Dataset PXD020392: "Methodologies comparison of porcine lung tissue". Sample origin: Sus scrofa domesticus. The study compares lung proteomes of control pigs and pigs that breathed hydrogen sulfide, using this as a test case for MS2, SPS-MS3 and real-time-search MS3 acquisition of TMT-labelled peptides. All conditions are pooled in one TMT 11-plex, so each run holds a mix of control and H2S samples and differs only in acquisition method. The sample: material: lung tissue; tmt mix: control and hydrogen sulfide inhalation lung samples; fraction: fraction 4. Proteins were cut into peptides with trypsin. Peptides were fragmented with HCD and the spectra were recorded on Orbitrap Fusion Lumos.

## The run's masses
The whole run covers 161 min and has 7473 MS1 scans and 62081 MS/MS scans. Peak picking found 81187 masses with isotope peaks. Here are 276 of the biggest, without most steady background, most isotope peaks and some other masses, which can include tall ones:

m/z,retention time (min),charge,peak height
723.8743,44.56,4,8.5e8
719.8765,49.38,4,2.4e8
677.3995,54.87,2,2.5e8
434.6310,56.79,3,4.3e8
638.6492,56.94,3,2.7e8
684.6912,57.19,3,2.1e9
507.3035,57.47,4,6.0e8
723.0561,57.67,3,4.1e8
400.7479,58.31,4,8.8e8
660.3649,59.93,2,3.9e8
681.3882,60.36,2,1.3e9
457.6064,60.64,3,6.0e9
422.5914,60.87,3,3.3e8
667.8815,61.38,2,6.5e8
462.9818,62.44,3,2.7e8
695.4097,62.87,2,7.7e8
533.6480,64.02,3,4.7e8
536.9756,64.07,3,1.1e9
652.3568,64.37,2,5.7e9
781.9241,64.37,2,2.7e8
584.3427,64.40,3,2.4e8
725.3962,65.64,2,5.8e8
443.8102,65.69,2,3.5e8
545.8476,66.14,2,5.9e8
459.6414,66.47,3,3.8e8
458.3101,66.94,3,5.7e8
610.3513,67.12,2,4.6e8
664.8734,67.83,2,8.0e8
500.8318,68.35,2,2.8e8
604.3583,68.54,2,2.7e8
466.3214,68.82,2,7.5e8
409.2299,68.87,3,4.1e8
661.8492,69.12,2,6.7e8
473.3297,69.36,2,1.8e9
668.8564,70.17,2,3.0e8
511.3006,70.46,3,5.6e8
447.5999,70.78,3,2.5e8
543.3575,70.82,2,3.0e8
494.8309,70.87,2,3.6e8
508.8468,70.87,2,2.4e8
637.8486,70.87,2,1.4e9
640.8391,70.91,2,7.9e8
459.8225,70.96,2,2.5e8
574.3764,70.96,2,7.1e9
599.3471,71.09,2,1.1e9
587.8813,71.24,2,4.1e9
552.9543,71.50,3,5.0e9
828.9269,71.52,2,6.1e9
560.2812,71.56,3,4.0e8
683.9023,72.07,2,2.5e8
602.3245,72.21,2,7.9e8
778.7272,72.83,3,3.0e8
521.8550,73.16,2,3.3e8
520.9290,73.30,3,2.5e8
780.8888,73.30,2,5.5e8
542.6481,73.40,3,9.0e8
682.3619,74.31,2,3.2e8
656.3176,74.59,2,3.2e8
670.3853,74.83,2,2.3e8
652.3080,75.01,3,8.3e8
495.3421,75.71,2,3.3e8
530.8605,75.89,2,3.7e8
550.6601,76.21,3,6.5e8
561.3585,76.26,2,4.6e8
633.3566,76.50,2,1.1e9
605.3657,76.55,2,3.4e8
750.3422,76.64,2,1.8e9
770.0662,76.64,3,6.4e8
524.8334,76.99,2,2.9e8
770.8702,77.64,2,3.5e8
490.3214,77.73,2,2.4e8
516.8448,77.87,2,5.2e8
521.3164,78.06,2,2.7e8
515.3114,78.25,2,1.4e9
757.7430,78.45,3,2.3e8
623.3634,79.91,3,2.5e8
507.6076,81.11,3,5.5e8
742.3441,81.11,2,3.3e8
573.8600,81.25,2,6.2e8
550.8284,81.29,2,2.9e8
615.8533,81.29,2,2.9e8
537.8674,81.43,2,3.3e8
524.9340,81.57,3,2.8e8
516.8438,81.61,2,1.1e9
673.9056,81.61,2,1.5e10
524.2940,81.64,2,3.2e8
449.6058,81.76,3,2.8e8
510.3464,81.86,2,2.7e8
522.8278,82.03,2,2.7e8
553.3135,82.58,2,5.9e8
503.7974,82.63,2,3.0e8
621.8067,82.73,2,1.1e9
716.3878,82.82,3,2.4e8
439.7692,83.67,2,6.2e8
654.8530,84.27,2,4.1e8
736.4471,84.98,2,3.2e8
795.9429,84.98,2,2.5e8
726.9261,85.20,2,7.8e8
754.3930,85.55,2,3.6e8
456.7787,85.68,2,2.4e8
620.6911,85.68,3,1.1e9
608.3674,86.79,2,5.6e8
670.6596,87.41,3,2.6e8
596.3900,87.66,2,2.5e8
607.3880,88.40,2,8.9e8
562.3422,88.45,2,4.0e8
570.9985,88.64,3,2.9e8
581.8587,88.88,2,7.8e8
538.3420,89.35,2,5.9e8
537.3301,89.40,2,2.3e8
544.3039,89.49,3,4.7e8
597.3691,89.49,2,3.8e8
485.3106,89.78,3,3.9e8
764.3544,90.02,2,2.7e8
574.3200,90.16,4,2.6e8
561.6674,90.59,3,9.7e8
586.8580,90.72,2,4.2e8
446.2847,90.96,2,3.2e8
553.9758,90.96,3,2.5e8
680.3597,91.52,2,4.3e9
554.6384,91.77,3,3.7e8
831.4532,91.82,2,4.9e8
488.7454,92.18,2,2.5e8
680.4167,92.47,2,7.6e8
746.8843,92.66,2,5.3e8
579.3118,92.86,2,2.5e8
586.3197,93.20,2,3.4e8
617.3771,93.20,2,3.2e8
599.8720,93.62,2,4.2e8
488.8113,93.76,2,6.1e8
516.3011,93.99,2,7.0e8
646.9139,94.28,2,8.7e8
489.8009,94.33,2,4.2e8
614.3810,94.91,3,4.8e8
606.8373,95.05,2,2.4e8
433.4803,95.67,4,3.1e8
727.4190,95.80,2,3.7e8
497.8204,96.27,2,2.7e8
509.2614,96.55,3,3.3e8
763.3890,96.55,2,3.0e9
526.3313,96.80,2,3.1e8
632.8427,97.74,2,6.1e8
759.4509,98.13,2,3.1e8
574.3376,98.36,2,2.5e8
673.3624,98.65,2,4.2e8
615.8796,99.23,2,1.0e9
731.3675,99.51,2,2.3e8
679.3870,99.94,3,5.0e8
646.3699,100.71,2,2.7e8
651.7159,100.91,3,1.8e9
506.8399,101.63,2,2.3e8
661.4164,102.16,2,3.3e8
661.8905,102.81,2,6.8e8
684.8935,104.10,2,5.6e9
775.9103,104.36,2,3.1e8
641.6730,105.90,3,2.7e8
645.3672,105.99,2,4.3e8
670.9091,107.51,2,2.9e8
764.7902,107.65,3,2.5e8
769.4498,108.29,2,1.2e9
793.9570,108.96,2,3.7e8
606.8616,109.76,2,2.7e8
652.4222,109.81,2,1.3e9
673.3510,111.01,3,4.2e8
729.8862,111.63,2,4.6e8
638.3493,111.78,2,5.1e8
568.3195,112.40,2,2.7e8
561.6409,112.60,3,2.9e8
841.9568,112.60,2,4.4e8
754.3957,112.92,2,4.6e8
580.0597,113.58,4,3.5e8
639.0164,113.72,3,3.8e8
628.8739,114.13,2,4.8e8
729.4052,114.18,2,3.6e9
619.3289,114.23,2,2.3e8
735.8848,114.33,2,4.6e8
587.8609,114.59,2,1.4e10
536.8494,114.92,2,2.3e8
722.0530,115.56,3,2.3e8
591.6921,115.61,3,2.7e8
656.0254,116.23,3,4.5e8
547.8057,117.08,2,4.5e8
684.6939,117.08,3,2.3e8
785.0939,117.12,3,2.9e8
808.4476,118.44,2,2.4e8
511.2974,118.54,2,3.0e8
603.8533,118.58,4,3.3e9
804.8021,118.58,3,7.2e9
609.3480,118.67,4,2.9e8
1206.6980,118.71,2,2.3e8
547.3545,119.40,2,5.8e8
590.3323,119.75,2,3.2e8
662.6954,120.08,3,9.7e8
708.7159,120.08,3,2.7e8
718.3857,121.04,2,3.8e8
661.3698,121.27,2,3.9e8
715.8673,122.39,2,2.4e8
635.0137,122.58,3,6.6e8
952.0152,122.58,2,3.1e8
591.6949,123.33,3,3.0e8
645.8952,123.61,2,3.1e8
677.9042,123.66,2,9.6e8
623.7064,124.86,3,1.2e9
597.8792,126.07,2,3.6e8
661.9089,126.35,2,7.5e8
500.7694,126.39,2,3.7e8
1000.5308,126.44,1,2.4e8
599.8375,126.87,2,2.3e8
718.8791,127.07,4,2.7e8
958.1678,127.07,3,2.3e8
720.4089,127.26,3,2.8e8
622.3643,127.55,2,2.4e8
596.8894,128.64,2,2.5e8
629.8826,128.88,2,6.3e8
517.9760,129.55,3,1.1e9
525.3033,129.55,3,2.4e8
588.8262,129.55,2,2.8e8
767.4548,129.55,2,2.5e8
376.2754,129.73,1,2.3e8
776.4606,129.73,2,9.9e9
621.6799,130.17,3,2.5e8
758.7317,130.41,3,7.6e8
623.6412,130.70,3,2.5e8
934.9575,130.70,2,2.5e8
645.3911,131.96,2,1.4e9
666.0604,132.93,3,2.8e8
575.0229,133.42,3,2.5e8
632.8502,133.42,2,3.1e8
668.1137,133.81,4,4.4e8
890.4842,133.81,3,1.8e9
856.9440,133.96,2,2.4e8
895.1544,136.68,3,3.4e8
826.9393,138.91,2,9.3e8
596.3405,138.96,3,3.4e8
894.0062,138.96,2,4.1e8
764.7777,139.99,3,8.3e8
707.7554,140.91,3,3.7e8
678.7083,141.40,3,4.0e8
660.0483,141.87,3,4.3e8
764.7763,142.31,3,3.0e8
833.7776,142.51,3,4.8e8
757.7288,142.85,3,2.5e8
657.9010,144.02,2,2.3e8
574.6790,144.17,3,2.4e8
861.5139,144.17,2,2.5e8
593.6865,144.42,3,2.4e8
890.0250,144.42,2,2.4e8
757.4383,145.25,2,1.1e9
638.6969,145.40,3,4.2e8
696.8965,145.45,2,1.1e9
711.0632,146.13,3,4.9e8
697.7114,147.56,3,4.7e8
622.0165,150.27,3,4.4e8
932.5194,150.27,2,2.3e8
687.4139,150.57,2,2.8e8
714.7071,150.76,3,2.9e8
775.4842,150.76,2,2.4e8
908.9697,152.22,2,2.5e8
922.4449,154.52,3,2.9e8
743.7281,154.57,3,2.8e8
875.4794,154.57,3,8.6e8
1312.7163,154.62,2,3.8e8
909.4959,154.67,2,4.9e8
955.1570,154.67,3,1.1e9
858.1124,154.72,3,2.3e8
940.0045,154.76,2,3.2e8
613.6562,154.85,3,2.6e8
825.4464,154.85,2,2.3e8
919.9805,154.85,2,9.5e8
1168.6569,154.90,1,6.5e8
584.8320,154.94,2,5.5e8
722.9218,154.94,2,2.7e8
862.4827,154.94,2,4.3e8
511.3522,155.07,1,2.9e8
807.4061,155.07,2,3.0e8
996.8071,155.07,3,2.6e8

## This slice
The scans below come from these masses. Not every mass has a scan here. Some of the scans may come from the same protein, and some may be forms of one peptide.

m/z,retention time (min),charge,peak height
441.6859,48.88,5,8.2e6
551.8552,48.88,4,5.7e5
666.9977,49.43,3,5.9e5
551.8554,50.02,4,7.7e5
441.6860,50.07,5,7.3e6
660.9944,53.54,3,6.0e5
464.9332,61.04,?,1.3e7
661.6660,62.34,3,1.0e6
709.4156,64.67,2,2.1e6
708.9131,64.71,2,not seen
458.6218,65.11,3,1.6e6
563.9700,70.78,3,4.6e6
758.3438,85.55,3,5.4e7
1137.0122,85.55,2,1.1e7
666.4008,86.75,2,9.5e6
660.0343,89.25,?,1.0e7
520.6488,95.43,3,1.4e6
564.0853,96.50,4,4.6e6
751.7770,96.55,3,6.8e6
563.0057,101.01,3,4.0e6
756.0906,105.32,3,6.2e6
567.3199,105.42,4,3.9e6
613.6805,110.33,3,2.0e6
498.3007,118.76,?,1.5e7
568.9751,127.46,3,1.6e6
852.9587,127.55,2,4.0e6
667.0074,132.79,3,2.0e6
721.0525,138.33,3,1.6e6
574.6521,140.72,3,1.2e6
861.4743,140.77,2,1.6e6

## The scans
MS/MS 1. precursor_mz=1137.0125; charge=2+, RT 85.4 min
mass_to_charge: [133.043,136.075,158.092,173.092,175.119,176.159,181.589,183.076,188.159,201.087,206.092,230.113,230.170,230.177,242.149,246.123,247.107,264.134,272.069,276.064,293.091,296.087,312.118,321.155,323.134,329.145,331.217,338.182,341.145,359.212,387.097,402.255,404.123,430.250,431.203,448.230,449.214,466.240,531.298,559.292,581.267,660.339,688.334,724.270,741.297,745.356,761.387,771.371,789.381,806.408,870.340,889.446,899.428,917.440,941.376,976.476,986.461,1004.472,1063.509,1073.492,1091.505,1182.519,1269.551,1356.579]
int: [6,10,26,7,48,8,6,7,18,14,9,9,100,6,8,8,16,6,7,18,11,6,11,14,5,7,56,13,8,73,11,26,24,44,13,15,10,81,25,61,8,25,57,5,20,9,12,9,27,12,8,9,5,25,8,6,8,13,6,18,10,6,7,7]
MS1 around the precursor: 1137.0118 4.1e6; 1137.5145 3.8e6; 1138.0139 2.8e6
Best match: (tmt)-EAEETQSSLQAEC(cam)DQYR
How sure: 0.99
From: Ribosome-binding protein 1 (RRBP1, A0A0B8RVJ1)
Matched peaks: y1 (175.119), y2 (338.182), y3 (466.240), y4 (581.267), y5 (741.297), y6 (870.340), y7 (941.376), y9 (1182.519), y10 (1269.551), y11 (1356.579), b1 (359.212), b2 (430.250), b3 (559.292), b4 (688.334), b5 (789.381), b6 (917.440), b7 (1004.472), b8 (1091.505), y1-17 (158.092), y2-17 (321.155), y3-18 (448.230), y3-17 (449.214), y5-17 (724.270), b5-18 (771.371), b6-18 (899.428), b7-18 (986.461), b8-18 (1073.492), a1 (331.217), a2 (402.255), a3 (531.298), a4 (660.339), a5 (761.387), a6 (889.446), a7 (976.476), a8 (1063.509), int(AE-28) (173.092), int(AE-18) (183.076), int(AE) (201.087), int(TQ) (230.113), int(LQ) (242.149), int(C(cam)D) (276.064), int(QAE) (329.145), int(C(cam)DQ) (404.123), C(cam) immonium (133.043), Y immonium (136.075), tag ion (230.170)

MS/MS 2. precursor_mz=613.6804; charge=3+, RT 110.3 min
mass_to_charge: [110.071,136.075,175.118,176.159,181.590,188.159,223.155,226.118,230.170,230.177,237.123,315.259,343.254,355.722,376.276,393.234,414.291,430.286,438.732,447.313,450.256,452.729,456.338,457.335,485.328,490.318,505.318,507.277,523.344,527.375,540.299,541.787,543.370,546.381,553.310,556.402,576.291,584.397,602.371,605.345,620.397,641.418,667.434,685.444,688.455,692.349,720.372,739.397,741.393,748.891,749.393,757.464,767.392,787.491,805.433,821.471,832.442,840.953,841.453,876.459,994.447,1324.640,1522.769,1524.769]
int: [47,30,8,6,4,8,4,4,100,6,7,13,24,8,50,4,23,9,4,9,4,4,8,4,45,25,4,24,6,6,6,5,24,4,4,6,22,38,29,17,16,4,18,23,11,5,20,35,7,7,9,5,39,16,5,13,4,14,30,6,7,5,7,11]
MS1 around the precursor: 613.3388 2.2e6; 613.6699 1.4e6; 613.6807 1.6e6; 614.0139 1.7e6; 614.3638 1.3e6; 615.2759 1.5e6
Best match: (tmt)-LLATEQEDAAVAK(tmt) + a sodium ion in place of a proton (+21.982 Da) (site open)
How sure: 0.90
From: Ribosome-binding protein 1 (RRBP1, A0A0B8RVJ1)
Matched peaks: y1 (376.276), y2 (447.313), y3 (546.381), y5 (688.455), y8^2+ (541.787), y11^2+ (692.349), y12^2+ (748.891), b1 (343.254), b2 (456.338), b3 (527.375), b5 (757.464), y2-17 (430.286), a1 (315.259), tag ion (230.170), y12^2+ M+1 (749.393)

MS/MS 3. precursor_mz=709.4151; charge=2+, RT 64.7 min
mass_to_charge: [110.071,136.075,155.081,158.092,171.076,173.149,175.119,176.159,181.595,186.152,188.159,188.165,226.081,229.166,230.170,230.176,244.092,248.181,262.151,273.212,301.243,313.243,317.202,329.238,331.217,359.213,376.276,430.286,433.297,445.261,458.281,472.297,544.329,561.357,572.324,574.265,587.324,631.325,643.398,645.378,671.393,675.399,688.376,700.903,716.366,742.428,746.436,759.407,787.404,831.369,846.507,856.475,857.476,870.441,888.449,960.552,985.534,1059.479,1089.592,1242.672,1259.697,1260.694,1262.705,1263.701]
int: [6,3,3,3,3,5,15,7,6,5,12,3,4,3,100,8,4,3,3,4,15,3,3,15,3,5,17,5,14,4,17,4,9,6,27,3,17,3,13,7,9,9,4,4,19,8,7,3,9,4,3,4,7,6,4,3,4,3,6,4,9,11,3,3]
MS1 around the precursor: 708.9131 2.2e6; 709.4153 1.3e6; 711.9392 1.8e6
Best match: (tmt)-VENVANQGK(tmt) as its M+1 isotope
How sure: 0.99
From: Ribosome-binding protein 1 (RRBP1, A0A0B8RVJ1)
Matched peaks: y1 (376.276), y2 (433.297), y3 (561.357), y4 (675.399), y5 (746.436), b1 (329.238), b2 (458.281), b3 (572.324), b4 (671.393), b5 (742.428), b6 (856.475), a1 (301.243), a2 (430.286), a3 (544.329), a4 (643.398), tag ion (230.170), b6 M+1 (857.476)

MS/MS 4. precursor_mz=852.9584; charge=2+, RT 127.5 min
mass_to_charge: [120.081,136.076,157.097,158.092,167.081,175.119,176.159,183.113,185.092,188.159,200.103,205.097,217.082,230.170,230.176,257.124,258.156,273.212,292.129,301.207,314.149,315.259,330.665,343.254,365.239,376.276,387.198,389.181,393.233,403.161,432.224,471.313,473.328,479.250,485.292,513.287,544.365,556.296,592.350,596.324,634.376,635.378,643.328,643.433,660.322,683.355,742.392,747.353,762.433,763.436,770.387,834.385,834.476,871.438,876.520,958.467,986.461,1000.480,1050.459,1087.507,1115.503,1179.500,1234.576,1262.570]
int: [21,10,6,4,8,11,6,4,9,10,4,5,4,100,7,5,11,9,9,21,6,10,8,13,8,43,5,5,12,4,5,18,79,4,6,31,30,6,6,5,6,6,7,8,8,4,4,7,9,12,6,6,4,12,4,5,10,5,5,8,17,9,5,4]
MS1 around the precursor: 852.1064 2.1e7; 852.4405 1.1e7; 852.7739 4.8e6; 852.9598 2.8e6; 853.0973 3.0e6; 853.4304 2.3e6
Best match: (tmt)-YYSLDELSEK(tmt)
How sure: 0.99
From: Serine/threonine-protein phosphatase CPPED1 (CPPED1, A0A5G2QI52)
Matched peaks: y1 (376.276), y3 (592.350), y5 (834.476), b1 (393.233), b2 (556.296), b3 (643.328), b5 (871.438), b6 (1000.480), a1 (365.239), Y immonium (136.076), tag ion (230.170)
Probable co-eluting peptide: (tmt)-APDM(ox)SSSEEFPSFGAQVAPK(tmt) (3+, m/z 852.76): y2 (473.328), b3 (513.287), y3 (544.365), y4 (643.433), b4 (660.322), b5 (747.353), b6 (834.385), b8 (1050.459), b9 (1179.500)

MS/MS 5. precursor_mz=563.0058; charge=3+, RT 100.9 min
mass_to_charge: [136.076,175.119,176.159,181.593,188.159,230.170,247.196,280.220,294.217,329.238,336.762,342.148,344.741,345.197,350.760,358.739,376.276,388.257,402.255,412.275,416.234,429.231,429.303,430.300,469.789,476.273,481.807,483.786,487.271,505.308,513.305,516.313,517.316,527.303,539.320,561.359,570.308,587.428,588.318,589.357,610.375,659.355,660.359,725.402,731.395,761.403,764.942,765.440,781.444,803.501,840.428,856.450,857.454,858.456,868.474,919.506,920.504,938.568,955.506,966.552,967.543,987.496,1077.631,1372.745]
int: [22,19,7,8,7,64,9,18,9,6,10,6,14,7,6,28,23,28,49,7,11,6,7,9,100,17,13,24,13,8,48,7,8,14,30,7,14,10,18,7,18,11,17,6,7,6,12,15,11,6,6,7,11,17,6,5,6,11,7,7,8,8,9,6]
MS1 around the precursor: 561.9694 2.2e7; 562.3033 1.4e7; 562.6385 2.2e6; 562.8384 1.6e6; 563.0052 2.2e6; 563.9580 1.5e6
Best match: (tmt)-K(tmt)IFDDAYK(tmt)
How sure: 0.99
From: Vesicle-fusing ATPase (NSF, A0A8D0MBL6)
Matched peaks: y1 (376.276), y3 (610.375), y4 (725.402), y5 (840.428), y6 (987.496), b1 (587.428), b1^2+ (294.217), b2^2+ (350.760), b4^2+ (481.807), b5 (1077.631), b5^2+ (539.320), Y immonium (136.076), tag ion (230.170)
Probable co-eluting peptide: (tmt)-DAATAAPPQDLLDR (3+, m/z 561.64): y1 (175.119), b2 (416.234), b3 (487.271), y4 (516.313), b4 (588.318), b5 (659.355), y7 (856.450)

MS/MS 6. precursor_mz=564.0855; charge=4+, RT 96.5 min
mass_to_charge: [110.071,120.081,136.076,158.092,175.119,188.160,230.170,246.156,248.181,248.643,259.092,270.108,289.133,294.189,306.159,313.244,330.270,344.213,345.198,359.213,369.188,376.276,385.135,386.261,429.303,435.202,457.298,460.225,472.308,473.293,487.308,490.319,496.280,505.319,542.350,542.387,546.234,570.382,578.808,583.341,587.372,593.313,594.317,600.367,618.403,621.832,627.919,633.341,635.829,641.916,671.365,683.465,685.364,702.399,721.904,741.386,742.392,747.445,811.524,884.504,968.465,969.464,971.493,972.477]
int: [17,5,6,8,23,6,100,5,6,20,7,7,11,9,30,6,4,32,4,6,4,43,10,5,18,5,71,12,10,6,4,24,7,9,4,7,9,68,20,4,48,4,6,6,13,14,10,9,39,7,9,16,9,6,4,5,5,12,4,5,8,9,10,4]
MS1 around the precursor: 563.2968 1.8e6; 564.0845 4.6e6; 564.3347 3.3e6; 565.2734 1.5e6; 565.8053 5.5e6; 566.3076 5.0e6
Best match: (tmt)-NLLIQNK(tmt)PGDDPNK(tmt)
How sure: 0.99
From: Nuclear pore complex protein Nup214 (NUP214, A0A480QL67)
Matched peaks: y1 (376.276), y2 (490.319), y3 (587.372), y3^2+ (294.189), y4 (702.399), y7 (971.493), y9^2+ (721.904), b1 (344.213), b2 (457.298), b3 (570.382), b4 (683.465), b5 (811.524), b7^2+ (641.916), y2-18 (472.308), y2-17 (473.293), a2 (429.303), a3 (542.387), int(PGD) (270.108), int(PGDD) (385.135), int(QNK(tmt)) (600.367), tag ion (230.170)

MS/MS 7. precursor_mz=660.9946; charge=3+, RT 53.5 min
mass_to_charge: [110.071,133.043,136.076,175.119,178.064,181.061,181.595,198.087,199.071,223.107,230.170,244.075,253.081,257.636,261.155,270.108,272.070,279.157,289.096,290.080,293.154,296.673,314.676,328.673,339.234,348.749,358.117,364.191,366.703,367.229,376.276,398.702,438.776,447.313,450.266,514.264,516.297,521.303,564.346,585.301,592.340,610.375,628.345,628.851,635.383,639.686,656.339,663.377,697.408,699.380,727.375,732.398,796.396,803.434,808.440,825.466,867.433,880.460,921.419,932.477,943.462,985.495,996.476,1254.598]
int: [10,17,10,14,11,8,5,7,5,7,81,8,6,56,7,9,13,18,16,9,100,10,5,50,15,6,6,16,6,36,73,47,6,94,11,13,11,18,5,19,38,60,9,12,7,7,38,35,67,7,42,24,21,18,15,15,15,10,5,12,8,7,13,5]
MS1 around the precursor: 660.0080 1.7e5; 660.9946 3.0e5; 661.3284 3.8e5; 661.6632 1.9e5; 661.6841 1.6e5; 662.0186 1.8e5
Best match: (tmt)-HM(ox)AAAS(-h2o)AEC(cam)QSYAK(tmt)
How sure: 0.90
From: Ribosome-binding protein 1 (RRBP1, A0A0B8RVJ1)
Matched peaks: y1 (376.276), y2 (447.313), y3 (610.375), y4 (697.408), y5 (825.466), y6 (985.495), y9 (1254.598), b1 (367.229), b2 (514.264), b2^2+ (257.636), b3 (585.301), b3^2+ (293.154), b4 (656.339), b4^2+ (328.673), b5 (727.375), b5^2+ (364.191), b6 (796.396), b6^2+ (398.702), b7 (867.433), b8 (996.476), y5-17 (808.440), b2-64 (450.266), b3-64 (521.303), b4-64 (592.340), b5-64 (663.377), b6-64 (732.398), b7-64 (803.434), b8-64 (932.477), a1 (339.234), a4 (628.345), a5 (699.380), int(S(-h2o)AE) (270.108), int(EC(cam)-18) (272.070), int(C(cam)Q) (289.096), int(EC(cam)) (290.080), H immonium (110.071), C(cam) immonium (133.043), Y immonium (136.076), tag ion (230.170)

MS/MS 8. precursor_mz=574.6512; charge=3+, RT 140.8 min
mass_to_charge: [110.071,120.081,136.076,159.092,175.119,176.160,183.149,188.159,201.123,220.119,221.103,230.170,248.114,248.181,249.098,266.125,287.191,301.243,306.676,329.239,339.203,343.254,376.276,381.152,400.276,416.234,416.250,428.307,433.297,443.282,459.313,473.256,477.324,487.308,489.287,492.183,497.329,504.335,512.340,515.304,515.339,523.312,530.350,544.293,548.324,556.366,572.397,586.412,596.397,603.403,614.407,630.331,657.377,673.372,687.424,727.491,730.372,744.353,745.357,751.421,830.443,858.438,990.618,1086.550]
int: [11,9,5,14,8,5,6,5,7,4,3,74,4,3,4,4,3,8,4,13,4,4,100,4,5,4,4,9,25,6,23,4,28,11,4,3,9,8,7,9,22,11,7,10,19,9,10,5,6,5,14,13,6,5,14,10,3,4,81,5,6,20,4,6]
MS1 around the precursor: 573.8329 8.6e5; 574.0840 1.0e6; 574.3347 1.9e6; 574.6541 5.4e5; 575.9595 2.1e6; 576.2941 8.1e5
Best match: (tmt)-GIDDDLLDLM(ox)K(tmt)
How sure: 0.99
From: Serine/threonine-protein phosphatase CPPED1 (CPPED1, A0A5G2QI52)
Matched peaks: y1 (376.276), y2 (523.312), y4 (751.421), b1 (287.191), b2 (400.276), b3 (515.304), b4 (630.331), b5 (745.357), b6 (858.438), b8 (1086.550), y2-64 (459.313), y3-64 (572.397), y4-64 (687.424), a3 (487.308), a6 (830.443), tag ion (230.170)

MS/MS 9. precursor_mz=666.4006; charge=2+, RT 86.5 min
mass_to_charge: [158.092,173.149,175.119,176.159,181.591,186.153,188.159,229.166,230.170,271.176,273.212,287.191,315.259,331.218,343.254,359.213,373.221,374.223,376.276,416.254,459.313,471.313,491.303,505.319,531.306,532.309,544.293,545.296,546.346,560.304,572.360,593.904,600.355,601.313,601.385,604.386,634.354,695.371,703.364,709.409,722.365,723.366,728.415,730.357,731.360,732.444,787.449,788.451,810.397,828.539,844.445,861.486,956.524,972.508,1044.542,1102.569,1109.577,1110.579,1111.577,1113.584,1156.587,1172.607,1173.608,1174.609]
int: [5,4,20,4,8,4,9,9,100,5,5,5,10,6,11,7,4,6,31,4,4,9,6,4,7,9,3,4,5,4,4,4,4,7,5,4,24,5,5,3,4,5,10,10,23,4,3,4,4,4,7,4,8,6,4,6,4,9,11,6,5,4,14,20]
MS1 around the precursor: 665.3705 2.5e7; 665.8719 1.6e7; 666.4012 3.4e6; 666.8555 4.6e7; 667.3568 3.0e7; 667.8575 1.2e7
Best match: (tmt)-LQEQLDK(tmt)
How sure: 0.99
From: Ribosome-binding protein 1 (RRBP1, A0A0B8RVJ1)
Matched peaks: y1 (376.276), y2 (491.303), y3 (604.386), y4 (732.444), y5 (861.486), b1 (343.254), b2 (471.313), b3 (600.355), b4 (728.415), b6 (956.524), a1 (315.259), a3 (572.360), tag ion (230.170)

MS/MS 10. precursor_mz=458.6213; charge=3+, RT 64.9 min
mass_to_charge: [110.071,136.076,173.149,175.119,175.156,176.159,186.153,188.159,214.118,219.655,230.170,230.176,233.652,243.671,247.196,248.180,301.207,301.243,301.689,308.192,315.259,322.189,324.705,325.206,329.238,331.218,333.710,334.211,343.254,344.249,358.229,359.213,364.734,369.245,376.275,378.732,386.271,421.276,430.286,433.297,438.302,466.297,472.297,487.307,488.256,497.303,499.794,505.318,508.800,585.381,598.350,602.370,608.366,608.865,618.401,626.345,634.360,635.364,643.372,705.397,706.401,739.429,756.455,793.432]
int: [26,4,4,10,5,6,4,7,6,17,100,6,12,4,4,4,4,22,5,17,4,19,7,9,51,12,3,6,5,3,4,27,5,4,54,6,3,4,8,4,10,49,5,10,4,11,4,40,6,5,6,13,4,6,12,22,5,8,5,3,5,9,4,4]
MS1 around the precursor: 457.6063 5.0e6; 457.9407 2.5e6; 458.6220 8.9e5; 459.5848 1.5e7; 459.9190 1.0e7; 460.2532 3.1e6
Best match: (tmt)-RQELLEK(tmt)
How sure: 0.99
From: tRNA-splicing endonuclease subunit Sen34 (TSEN34, A0A8D1LJ64)
Matched peaks: y1 (376.275), y2 (505.318), y3 (618.401), b1 (386.271), b3 (643.372), b3^2+ (322.189), b4 (756.455), b4^2+ (378.732), b6^2+ (499.794), y2-18 (487.307), b2-17 (497.303), b3-17 (626.345), b4-17 (739.429), tag ion (230.170)

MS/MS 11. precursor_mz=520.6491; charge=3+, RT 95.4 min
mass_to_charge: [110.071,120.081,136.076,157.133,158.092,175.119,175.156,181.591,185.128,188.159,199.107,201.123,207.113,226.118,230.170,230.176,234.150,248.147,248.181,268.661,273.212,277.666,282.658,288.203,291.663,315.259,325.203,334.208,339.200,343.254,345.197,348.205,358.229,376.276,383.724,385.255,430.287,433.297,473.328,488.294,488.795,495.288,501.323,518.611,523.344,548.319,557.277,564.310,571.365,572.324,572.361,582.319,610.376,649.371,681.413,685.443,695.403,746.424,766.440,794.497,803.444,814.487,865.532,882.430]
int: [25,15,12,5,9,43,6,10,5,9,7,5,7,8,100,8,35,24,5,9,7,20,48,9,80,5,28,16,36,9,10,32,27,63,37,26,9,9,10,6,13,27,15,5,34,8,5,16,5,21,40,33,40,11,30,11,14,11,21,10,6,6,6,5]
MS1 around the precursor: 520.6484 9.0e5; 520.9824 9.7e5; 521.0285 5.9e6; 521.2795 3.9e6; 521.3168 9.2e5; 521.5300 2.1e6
Best match: (tmt)-QHSLALASFK(tmt)
How sure: 0.99
From: tRNA-splicing endonuclease subunit Sen34 (TSEN34, A0A8D1LJ64)
Matched peaks: y1 (376.276), y2 (523.344), y3 (610.376), y4 (681.413), y5 (794.497), y6 (865.532), b1 (358.229), b2 (495.288), b2^2+ (248.147), b3 (582.319), b3^2+ (291.663), b4 (695.403), b4^2+ (348.205), b5 (766.440), b5^2+ (383.724), b3-18 (564.310), b3-18^2+ (282.658), b4-18^2+ (339.200), int(LA-28) (157.133), int(LA) (185.128), int(SL) (201.123), H immonium (110.071), F immonium (120.081), tag ion (230.170)

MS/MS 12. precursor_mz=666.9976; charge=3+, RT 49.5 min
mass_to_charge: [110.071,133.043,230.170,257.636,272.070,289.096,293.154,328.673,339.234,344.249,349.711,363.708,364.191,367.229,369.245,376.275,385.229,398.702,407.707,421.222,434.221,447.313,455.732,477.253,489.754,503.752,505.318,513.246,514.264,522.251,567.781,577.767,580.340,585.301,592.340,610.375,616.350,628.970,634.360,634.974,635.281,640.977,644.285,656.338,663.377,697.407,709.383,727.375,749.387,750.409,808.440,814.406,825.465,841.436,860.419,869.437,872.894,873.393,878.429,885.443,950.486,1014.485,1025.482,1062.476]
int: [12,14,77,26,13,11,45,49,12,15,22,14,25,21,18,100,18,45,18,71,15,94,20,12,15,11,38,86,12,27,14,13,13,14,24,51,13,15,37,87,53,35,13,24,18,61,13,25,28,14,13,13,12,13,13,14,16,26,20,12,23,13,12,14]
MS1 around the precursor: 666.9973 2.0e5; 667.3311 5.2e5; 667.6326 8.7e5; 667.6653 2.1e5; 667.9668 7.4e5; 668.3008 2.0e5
Against scan 7, this peptide measures about 18.01 Da heavier. Recurring here: that scan's b4^2+, b5, b5^2+, y1, y2, y3, y4 and y5. Shifted by that mass, divided by the ion's charge: scan 7's b6 to 814.406, b6^2+ to 407.707, b7 to 885.443, b8 to 1014.485.
Best match: (tmt)-HM(ox)AAASAEC(cam)QSYAK(tmt)
How sure: 0.99
From: Ribosome-binding protein 1 (RRBP1, A0A0B8RVJ1)
Matched peaks: y1 (376.275), y2 (447.313), y3 (610.375), y4 (697.407), y5 (825.465), b1 (367.229), b2 (514.264), b2^2+ (257.636), b3 (585.301), b3^2+ (293.154), b4 (656.338), b4^2+ (328.673), b5 (727.375), b5^2+ (364.191), b6 (814.406), b6^2+ (407.707), b7 (885.443), b8 (1014.485), y5-17 (808.440), b4-64 (592.340), b5-64 (663.377), b6-64 (750.409), b6-18^2+ (398.702), b7-18^2+ (434.221), b8-64 (950.486), a1 (339.234), int(C(cam)Q) (289.096), H immonium (110.071), C(cam) immonium (133.043), tag ion (230.170)

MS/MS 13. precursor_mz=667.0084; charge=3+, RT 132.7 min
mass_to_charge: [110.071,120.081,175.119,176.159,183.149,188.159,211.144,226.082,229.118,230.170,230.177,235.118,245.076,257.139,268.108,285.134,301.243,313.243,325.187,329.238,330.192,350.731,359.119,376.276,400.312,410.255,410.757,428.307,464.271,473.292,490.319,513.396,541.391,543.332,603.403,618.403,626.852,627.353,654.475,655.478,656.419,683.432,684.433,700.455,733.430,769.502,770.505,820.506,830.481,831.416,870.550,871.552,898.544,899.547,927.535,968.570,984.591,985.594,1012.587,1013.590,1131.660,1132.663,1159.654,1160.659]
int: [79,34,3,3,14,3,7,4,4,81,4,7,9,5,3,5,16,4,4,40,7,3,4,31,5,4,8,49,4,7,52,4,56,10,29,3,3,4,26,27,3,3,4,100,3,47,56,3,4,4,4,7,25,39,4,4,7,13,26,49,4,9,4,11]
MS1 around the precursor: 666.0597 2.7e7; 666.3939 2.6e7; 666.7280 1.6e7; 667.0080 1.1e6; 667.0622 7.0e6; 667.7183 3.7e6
Best match: (tmt)-GGNQTSGIDFFITQER
How sure: 0.60
Competing matches: anything else, probability 0.40
From: Nonsense-mediated mRNA decay factor SMG9 (A0A8D1L212), if the peptide is right
Matched peaks: y1 (175.119), b7 (831.416), F immonium (120.081), tag ion (230.170)
Probable co-eluting peptide: (tmt)-VVLLDENFHPLNK(tmt) (3+, m/z 666.06): y1 (376.276), b2 (428.307), y2 (490.319), b3 (541.391), y3 (603.403), b4 (654.475), y4 (700.455), b5 (769.502), b6 (898.544), b7 (1012.587), b8 (1159.654)

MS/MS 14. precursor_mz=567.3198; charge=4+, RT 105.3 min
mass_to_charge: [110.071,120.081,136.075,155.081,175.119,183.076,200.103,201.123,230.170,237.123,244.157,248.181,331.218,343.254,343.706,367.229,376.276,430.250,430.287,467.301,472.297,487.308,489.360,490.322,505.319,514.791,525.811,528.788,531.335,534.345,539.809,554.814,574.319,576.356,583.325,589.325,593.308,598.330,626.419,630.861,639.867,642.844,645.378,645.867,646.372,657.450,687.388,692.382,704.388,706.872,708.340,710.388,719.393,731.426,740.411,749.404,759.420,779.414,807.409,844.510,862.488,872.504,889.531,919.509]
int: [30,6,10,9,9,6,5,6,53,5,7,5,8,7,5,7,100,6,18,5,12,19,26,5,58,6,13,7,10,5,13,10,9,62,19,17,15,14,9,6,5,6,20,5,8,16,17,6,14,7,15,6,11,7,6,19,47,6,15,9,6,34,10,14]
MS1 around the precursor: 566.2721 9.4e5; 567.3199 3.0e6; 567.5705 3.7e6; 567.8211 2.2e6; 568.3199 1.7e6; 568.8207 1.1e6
Best match: (tmt)-IEYGGLGHEVQVEHIK(tmt)
How sure: 0.99
From: Carboxymethylenebutenolidase homolog (A0A8D1QRX3)
Matched peaks: y1 (376.276), y2 (489.360), y3 (626.419), b1 (343.254), b2 (472.297), b4 (692.382), b5 (749.404), b6 (862.488), b7 (919.509), b8^2+ (528.788), b9^2+ (593.308), b10^2+ (642.844), b11^2+ (706.872), H immonium (110.071), Y immonium (136.075), tag ion (230.170)

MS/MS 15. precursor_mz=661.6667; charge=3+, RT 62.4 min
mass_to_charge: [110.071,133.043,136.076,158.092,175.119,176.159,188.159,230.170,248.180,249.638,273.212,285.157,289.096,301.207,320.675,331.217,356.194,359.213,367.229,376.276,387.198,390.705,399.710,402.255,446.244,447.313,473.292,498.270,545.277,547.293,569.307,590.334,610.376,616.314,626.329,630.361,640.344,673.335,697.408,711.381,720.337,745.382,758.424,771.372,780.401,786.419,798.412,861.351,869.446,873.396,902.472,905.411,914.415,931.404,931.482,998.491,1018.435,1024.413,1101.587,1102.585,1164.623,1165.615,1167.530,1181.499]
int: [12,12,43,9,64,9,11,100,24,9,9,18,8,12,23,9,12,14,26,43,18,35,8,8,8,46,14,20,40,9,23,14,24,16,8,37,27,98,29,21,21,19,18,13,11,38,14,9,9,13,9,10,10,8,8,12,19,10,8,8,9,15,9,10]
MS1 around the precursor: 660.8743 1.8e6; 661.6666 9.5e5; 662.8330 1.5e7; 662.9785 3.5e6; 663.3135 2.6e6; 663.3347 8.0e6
Against scan 12, this peptide measures about 15.99 Da lighter. The peaks in common include that scan's b1, y1, y2, y3 and y4. Moved by the same mass, divided by the ion's charge: that scan's b2 to 498.270, b2^2+ to 249.638, b3 to 569.307, b3^2+ to 285.157, b4 to 640.344.
Best match: (tmt)-HMAAASAEC(cam)QSYAK(tmt)
How sure: 0.99
From: Ribosome-binding protein 1 (RRBP1, A0A0B8RVJ1)
Matched peaks: y1 (376.276), y2 (447.313), y3 (610.376), y4 (697.408), b1 (367.229), b2 (498.270), b2^2+ (249.638), b3 (569.307), b3^2+ (285.157), b4 (640.344), b4^2+ (320.675), b5 (711.381), b5^2+ (356.194), b6 (798.412), b6^2+ (399.710), b7 (869.446), b8 (998.491), b6-18 (780.401), b6-18^2+ (390.705), H immonium (110.071), C(cam) immonium (133.043), Y immonium (136.076), tag ion (230.170)
Probable co-eluting peptide: (tmt)-AEDAGIYSC(cam)GSTRPDR (3+, m/z 661.98): y1 (175.119), y3 (387.198), b3 (545.277), b4 (616.314), b5 (673.335), b6 (786.419)

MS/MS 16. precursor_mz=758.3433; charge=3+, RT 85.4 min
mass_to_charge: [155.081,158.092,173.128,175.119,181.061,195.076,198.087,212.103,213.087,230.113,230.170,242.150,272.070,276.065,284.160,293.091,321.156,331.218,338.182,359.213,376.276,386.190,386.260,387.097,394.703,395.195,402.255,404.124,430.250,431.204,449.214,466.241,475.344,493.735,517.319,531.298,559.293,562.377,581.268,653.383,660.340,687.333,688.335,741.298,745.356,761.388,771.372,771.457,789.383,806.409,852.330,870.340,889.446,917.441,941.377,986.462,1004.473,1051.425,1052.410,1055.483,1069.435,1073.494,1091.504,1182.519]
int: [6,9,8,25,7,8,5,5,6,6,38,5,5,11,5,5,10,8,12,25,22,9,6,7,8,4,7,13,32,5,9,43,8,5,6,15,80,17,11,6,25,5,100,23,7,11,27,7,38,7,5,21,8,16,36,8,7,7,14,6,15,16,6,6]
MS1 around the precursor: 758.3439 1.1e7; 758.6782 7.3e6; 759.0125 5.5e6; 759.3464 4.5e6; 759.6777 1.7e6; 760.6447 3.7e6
Same neutral mass as scan 1, at another charge and at about the same time. Shared peaks include scan 1's y1, y2, y3, y4, y5, y6, y7 and y9.
Best match: (tmt)-EAEETQSSLQAEC(cam)DQYR
How sure: 0.99
From: Ribosome-binding protein 1 (RRBP1, A0A0B8RVJ1)
Matched peaks: y1 (175.119), y2 (338.182), y3 (466.241), y4 (581.268), y5 (741.298), y6 (870.340), y7 (941.377), y8 (1069.435), y9 (1182.519), b1 (359.213), b2 (430.250), b3 (559.293), b4 (688.335), b5 (789.383), b6 (917.441), b7 (1004.473), b8 (1091.504), y1-17 (158.092), y2-17 (321.156), y3-17 (449.214), y6-18 (852.330), y8-18 (1051.425), y8-17 (1052.410), b5-18 (771.372), b7-18 (986.462), b8-18 (1073.494), a1 (331.218), a2 (402.255), a3 (531.298), a4 (660.340), a5 (761.388), a6 (889.446), int(TQ-18) (212.103), int(TQ) (230.113), int(LQ) (242.150), int(C(cam)D) (276.065), int(C(cam)DQ) (404.124), tag ion (230.170)

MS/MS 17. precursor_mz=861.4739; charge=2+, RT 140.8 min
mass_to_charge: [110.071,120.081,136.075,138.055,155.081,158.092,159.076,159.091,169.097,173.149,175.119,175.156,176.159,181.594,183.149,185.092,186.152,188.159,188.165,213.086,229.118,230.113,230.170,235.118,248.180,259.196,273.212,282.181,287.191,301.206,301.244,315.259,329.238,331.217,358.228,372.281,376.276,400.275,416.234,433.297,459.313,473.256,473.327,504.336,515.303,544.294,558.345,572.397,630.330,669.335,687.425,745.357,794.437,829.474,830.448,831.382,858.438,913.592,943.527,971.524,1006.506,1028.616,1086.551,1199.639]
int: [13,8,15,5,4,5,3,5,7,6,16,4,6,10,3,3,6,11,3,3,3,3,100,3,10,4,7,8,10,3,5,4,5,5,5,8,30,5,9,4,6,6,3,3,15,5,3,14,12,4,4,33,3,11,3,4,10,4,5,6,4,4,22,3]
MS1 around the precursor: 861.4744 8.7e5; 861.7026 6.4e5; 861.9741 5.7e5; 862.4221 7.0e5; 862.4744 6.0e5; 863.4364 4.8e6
The same neutral mass as scan 8, at another charge and at about the same time. Recurring here: scan 8's b1, b2, b3, b4, b5, b6, b8 and y1.
Best match: (tmt)-GIDDDLLDLM(ox)K(tmt)
How sure: 0.99
From: Serine/threonine-protein phosphatase CPPED1 (CPPED1, A0A5G2QI52)
Matched peaks: y1 (376.276), b1 (287.191), b2 (400.275), b3 (515.303), b4 (630.330), b5 (745.357), b6 (858.438), b7 (971.524), b8 (1086.551), b9 (1199.639), y2-64 (459.313), y3-64 (572.397), y4-64 (687.425), y6-64 (913.592), y7-64 (1028.616), a1 (259.196), a2 (372.281), a6 (830.448), a7 (943.527), precursor-64^2+ (829.474), tag ion (230.170)

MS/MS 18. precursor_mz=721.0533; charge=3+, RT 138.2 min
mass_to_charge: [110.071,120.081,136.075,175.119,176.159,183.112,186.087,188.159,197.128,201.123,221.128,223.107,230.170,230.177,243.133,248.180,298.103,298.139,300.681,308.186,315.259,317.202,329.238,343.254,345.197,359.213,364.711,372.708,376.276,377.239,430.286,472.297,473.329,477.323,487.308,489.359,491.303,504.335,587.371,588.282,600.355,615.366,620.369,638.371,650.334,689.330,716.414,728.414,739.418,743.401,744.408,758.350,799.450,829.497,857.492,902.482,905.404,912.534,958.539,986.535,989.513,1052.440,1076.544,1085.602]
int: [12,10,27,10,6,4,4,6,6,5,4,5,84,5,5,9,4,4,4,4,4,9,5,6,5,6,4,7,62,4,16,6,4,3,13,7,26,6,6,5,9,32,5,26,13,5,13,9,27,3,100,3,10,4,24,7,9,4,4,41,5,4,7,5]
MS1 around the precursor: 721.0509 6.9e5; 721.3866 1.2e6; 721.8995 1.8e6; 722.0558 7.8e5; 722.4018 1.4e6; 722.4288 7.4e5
Best match: (tmt)-SIGQEIEVSSYTFDK(tmt)
How sure: 0.99
From: Vesicle-fusing ATPase (NSF, A0A8D0MBL6)
Matched peaks: y1 (376.276), y2 (491.303), y3 (638.371), y4 (739.418), y5 (902.482), y6 (989.513), y7 (1076.544), b1 (317.202), b2 (430.286), b3 (487.308), b4 (615.366), b5 (744.408), b6 (857.492), b7 (986.535), b8 (1085.602), a4 (587.371), a5 (716.414), a6 (829.497), a7 (958.539), int(GQ) (186.087), int(EI) (243.133), F immonium (120.081), Y immonium (136.075), tag ion (230.170)

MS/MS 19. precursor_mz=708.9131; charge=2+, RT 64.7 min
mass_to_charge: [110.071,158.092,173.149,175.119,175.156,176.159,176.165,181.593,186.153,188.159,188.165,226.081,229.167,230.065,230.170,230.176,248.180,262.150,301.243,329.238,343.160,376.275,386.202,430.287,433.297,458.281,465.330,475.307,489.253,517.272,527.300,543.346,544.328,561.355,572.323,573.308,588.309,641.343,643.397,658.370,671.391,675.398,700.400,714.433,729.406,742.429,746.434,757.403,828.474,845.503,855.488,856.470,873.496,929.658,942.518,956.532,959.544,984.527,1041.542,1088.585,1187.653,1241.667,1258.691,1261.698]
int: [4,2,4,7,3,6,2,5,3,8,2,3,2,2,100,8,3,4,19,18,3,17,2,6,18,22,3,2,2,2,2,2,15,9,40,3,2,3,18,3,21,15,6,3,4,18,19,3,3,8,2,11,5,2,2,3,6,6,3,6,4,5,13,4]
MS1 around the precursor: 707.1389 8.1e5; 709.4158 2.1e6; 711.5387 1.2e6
Best match: (tmt)-VENVANQGK(tmt)
How sure: 0.99
From: Ribosome-binding protein 1 (RRBP1, A0A0B8RVJ1)
Matched peaks: y1 (376.275), y2 (433.297), y3 (561.355), y4 (675.398), y5 (746.434), y6 (845.503), y7 (959.544), y8 (1088.585), b1 (329.238), b2 (458.281), b3 (572.323), b4 (671.391), b5 (742.429), b6 (856.470), b7 (984.527), b8 (1041.542), y3-18 (543.346), y4-17 (658.370), y5-17 (729.406), y6-17 (828.474), y7-17 (942.518), a1 (301.243), a2 (430.287), a3 (544.328), a4 (643.397), a5 (714.433), a7 (956.532), precursor-17^2+ (700.400), int(ENV) (343.160), tag ion (230.170)

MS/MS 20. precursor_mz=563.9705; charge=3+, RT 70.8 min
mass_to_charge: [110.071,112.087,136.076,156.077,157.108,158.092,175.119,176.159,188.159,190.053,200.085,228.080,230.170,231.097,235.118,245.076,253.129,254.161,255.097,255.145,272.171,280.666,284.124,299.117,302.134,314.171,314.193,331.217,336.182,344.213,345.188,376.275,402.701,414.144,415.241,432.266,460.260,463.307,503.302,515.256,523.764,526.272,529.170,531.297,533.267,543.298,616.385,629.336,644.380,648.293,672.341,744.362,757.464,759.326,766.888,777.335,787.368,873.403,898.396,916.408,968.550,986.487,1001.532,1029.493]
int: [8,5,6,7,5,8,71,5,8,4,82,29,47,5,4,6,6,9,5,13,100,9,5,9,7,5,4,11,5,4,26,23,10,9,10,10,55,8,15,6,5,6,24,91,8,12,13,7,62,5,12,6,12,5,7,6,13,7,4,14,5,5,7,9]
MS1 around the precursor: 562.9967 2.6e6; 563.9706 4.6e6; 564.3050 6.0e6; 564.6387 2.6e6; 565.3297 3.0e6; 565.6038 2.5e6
Best match: (tmt)-TEALLEDEQTRR
How sure: 0.99
From: Ribosome-binding protein 1 (RRBP1, A0A0B8RVJ1)
Matched peaks: y1 (175.119), y3 (432.266), y4^2+ (280.666), y5^2+ (345.188), y6^2+ (402.701), y8^2+ (523.764), b1 (331.217), b2 (460.260), b3 (531.297), b4 (644.380), b5 (757.464), b7 (1001.532), y1-18 (157.108), y1-17 (158.092), y2-17 (314.193), y3-17 (415.241), y4-17 (543.298), y5-17 (672.341), y5-18^2+ (336.182), y6-17 (787.368), y7-17 (916.408), y8-17 (1029.493), y8-17^2+ (515.256), a3 (503.302), a4 (616.385), int(ED) (245.076), int(EAL) (314.171), R-17 immonium (112.087), tag ion (230.170)

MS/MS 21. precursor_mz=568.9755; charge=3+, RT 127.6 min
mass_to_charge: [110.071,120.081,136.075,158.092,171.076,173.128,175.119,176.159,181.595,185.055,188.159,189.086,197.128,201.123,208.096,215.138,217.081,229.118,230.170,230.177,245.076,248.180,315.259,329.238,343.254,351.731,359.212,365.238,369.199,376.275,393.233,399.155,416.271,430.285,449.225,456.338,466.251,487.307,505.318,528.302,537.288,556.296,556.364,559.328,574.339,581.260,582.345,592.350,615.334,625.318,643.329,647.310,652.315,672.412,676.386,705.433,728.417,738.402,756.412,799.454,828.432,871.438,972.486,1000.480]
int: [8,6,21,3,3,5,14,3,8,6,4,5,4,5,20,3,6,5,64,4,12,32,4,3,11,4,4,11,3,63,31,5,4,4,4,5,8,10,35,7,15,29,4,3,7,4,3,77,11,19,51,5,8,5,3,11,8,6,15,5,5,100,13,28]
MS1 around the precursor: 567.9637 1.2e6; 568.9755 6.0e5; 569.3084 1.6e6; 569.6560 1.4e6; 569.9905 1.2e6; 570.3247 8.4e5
The same neutral mass as scan 4, at another charge and at about the same time. Recurring here: scan 4's b1, b2, b3, b5, b6, y1 and y3.
Best match: (tmt)-YYSLDELSEK(tmt)
How sure: 0.99
From: Serine/threonine-protein phosphatase CPPED1 (CPPED1, A0A5G2QI52)
Matched peaks: y1 (376.275), y2 (505.318), y3 (592.350), y4 (705.433), b1 (393.233), b2 (556.296), b3 (643.329), b4 (756.412), b5 (871.438), b6 (1000.480), y2-18 (487.307), y3-18 (574.339), y6-18^2+ (466.251), b3-18 (625.318), b4-18 (738.402), a1 (365.238), a2 (528.302), a3 (615.334), a4 (728.417), a6 (972.486), int(SL-28) (173.128), int(SE-28) (189.086), int(SL) (201.123), int(SE) (217.081), int(LD) (229.118), int(DE) (245.076), Y immonium (136.075), tag ion (230.170)

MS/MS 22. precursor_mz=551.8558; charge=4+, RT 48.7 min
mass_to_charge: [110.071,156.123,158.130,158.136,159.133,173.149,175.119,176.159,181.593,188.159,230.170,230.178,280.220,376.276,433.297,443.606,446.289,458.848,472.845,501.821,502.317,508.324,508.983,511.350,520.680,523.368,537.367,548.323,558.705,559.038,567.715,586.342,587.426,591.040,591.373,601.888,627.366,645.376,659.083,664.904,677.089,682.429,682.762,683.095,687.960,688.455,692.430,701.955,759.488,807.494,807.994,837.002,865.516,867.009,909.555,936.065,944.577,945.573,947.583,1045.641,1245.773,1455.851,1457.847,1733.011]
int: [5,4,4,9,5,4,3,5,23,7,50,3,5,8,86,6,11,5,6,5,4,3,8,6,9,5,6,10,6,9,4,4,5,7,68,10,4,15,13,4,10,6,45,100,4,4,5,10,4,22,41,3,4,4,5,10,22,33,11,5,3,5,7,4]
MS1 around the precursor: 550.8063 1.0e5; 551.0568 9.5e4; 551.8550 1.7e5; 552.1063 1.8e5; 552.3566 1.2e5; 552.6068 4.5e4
Best match: (tmt)-K(tmt)K(tmt)EEK(tmt)PN(deam)GK(tmt)
How sure: 0.99
From: Ribosome-binding protein 1 (RRBP1, A0A0B8RVJ1)
Matched peaks: y1 (376.276), y2 (433.297), y3 (548.323), y4 (645.376), y5^2+ (501.821), b1 (587.426), b2^2+ (472.845), b3^2+ (537.367), b4^2+ (601.888), b5^3+ (520.680), b7^3+ (591.373), y4-18 (627.366), tag ion (230.170)

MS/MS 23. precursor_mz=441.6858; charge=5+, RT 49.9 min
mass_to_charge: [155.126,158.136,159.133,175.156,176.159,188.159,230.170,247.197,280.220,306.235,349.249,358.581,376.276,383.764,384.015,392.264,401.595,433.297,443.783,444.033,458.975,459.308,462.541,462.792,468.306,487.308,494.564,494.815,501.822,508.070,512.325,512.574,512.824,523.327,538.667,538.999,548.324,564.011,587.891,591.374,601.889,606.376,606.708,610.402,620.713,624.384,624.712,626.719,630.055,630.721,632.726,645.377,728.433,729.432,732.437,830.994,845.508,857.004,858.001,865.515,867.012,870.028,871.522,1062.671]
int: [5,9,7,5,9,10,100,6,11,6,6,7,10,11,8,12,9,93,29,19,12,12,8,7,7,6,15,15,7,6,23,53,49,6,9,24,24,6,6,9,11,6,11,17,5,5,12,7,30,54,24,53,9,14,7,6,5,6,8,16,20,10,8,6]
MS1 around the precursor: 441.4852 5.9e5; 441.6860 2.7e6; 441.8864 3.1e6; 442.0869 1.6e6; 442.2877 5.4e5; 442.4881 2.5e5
The same neutral mass as scan 22, in a different charge state. Recurring here: that scan's b4^2+, b7^3+, y1, y2, y3, y4 and y5^2+.
Best match: (tmt)-K(tmt)K(tmt)EEK(tmt)PN(deam)GK(tmt)
How sure: 0.99
From: Ribosome-binding protein 1 (RRBP1, A0A0B8RVJ1)
Matched peaks: y1 (376.276), y2 (433.297), y3 (548.324), y4 (645.377), y5^2+ (501.822), b3^3+ (358.581), b4^2+ (601.889), b4^3+ (401.595), b7^3+ (591.374), tag ion (230.170)

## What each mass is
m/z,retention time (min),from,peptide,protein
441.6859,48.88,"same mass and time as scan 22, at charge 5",(tmt)-K(tmt)K(tmt)EEK(tmt)PN(deam)GK(tmt),RRBP1
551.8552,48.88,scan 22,(tmt)-K(tmt)K(tmt)EEK(tmt)PN(deam)GK(tmt),RRBP1
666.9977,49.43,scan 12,(tmt)-HM(ox)AAASAEC(cam)QSYAK(tmt),RRBP1
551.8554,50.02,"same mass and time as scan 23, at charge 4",(tmt)-K(tmt)K(tmt)EEK(tmt)PN(deam)GK(tmt),RRBP1
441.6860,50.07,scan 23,(tmt)-K(tmt)K(tmt)EEK(tmt)PN(deam)GK(tmt),RRBP1
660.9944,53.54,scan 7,(tmt)-HM(ox)AAAS(-h2o)AEC(cam)QSYAK(tmt),RRBP1
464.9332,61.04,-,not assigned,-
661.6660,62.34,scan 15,(tmt)-HMAAASAEC(cam)QSYAK(tmt),RRBP1
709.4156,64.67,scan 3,(tmt)-VENVANQGK(tmt) as its M+1 isotope,RRBP1
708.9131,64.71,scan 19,(tmt)-VENVANQGK(tmt),RRBP1
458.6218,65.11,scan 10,(tmt)-RQELLEK(tmt),TSEN34
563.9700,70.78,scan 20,(tmt)-TEALLEDEQTRR,RRBP1
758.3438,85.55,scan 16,(tmt)-EAEETQSSLQAEC(cam)DQYR,RRBP1
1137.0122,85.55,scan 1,(tmt)-EAEETQSSLQAEC(cam)DQYR,RRBP1
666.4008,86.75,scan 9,(tmt)-LQEQLDK(tmt),RRBP1
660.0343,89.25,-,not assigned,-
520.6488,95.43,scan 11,(tmt)-QHSLALASFK(tmt),TSEN34
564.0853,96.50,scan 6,(tmt)-NLLIQNK(tmt)PGDDPNK(tmt),NUP214
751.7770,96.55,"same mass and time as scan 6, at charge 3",(tmt)-NLLIQNK(tmt)PGDDPNK(tmt),NUP214
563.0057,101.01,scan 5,(tmt)-K(tmt)IFDDAYK(tmt),NSF
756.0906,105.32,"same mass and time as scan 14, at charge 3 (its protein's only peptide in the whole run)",(tmt)-IEYGGLGHEVQVEHIK(tmt),Carboxymethylenebutenolidase homolog (A0A8D1QRX3) (rests on one peptide)
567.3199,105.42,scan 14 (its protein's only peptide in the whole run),(tmt)-IEYGGLGHEVQVEHIK(tmt),Carboxymethylenebutenolidase homolog (A0A8D1QRX3) (rests on one peptide)
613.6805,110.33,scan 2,(tmt)-LLATEQEDAAVAK(tmt) with a sodium ion in place of a proton (+21.982 Da); the site is not settled,RRBP1
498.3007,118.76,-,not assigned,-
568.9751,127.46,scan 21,(tmt)-YYSLDELSEK(tmt),CPPED1
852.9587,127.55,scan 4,(tmt)-YYSLDELSEK(tmt),CPPED1
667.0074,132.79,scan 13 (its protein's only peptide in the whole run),(tmt)-GGNQTSGIDFFITQER (uncertain),"Nonsense-mediated mRNA decay factor SMG9 (A0A8D1L212), if the peptide is right (rests on one peptide)"
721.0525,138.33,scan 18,(tmt)-SIGQEIEVSSYTFDK(tmt),NSF
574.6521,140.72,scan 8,(tmt)-GIDDDLLDLM(ox)K(tmt),CPPED1
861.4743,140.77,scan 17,(tmt)-GIDDDLLDLM(ox)K(tmt),CPPED1

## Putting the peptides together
- Scans 1, 2, 3, 7, 9, 12, 15, 16, 19, 20, 22 and 23: 7 peptides of Ribosome-binding protein 1 (RRBP1, A0A0B8RVJ1). These scans cover residues 74-82, 642-650, 800-812, 1204-1220, 1296-1309, 1385-1396 and 1478-1484 of its 1497 residues.
- Scans 4, 8, 17 and 21: 2 peptides of Serine/threonine-protein phosphatase CPPED1 (CPPED1, A0A5G2QI52). These scans cover residues 291-311 of its 313 residues.
- Scans 5 and 18: 2 peptides of Vesicle-fusing ATPase (NSF, A0A8D0MBL6). These scans cover residues 215-229 and 729-736 of its 894 residues.
- Scans 10 and 11: 2 peptides of tRNA-splicing endonuclease subunit Sen34 (TSEN34, A0A8D1LJ64). These scans cover residues 78-87 and 109-115 of its 328 residues.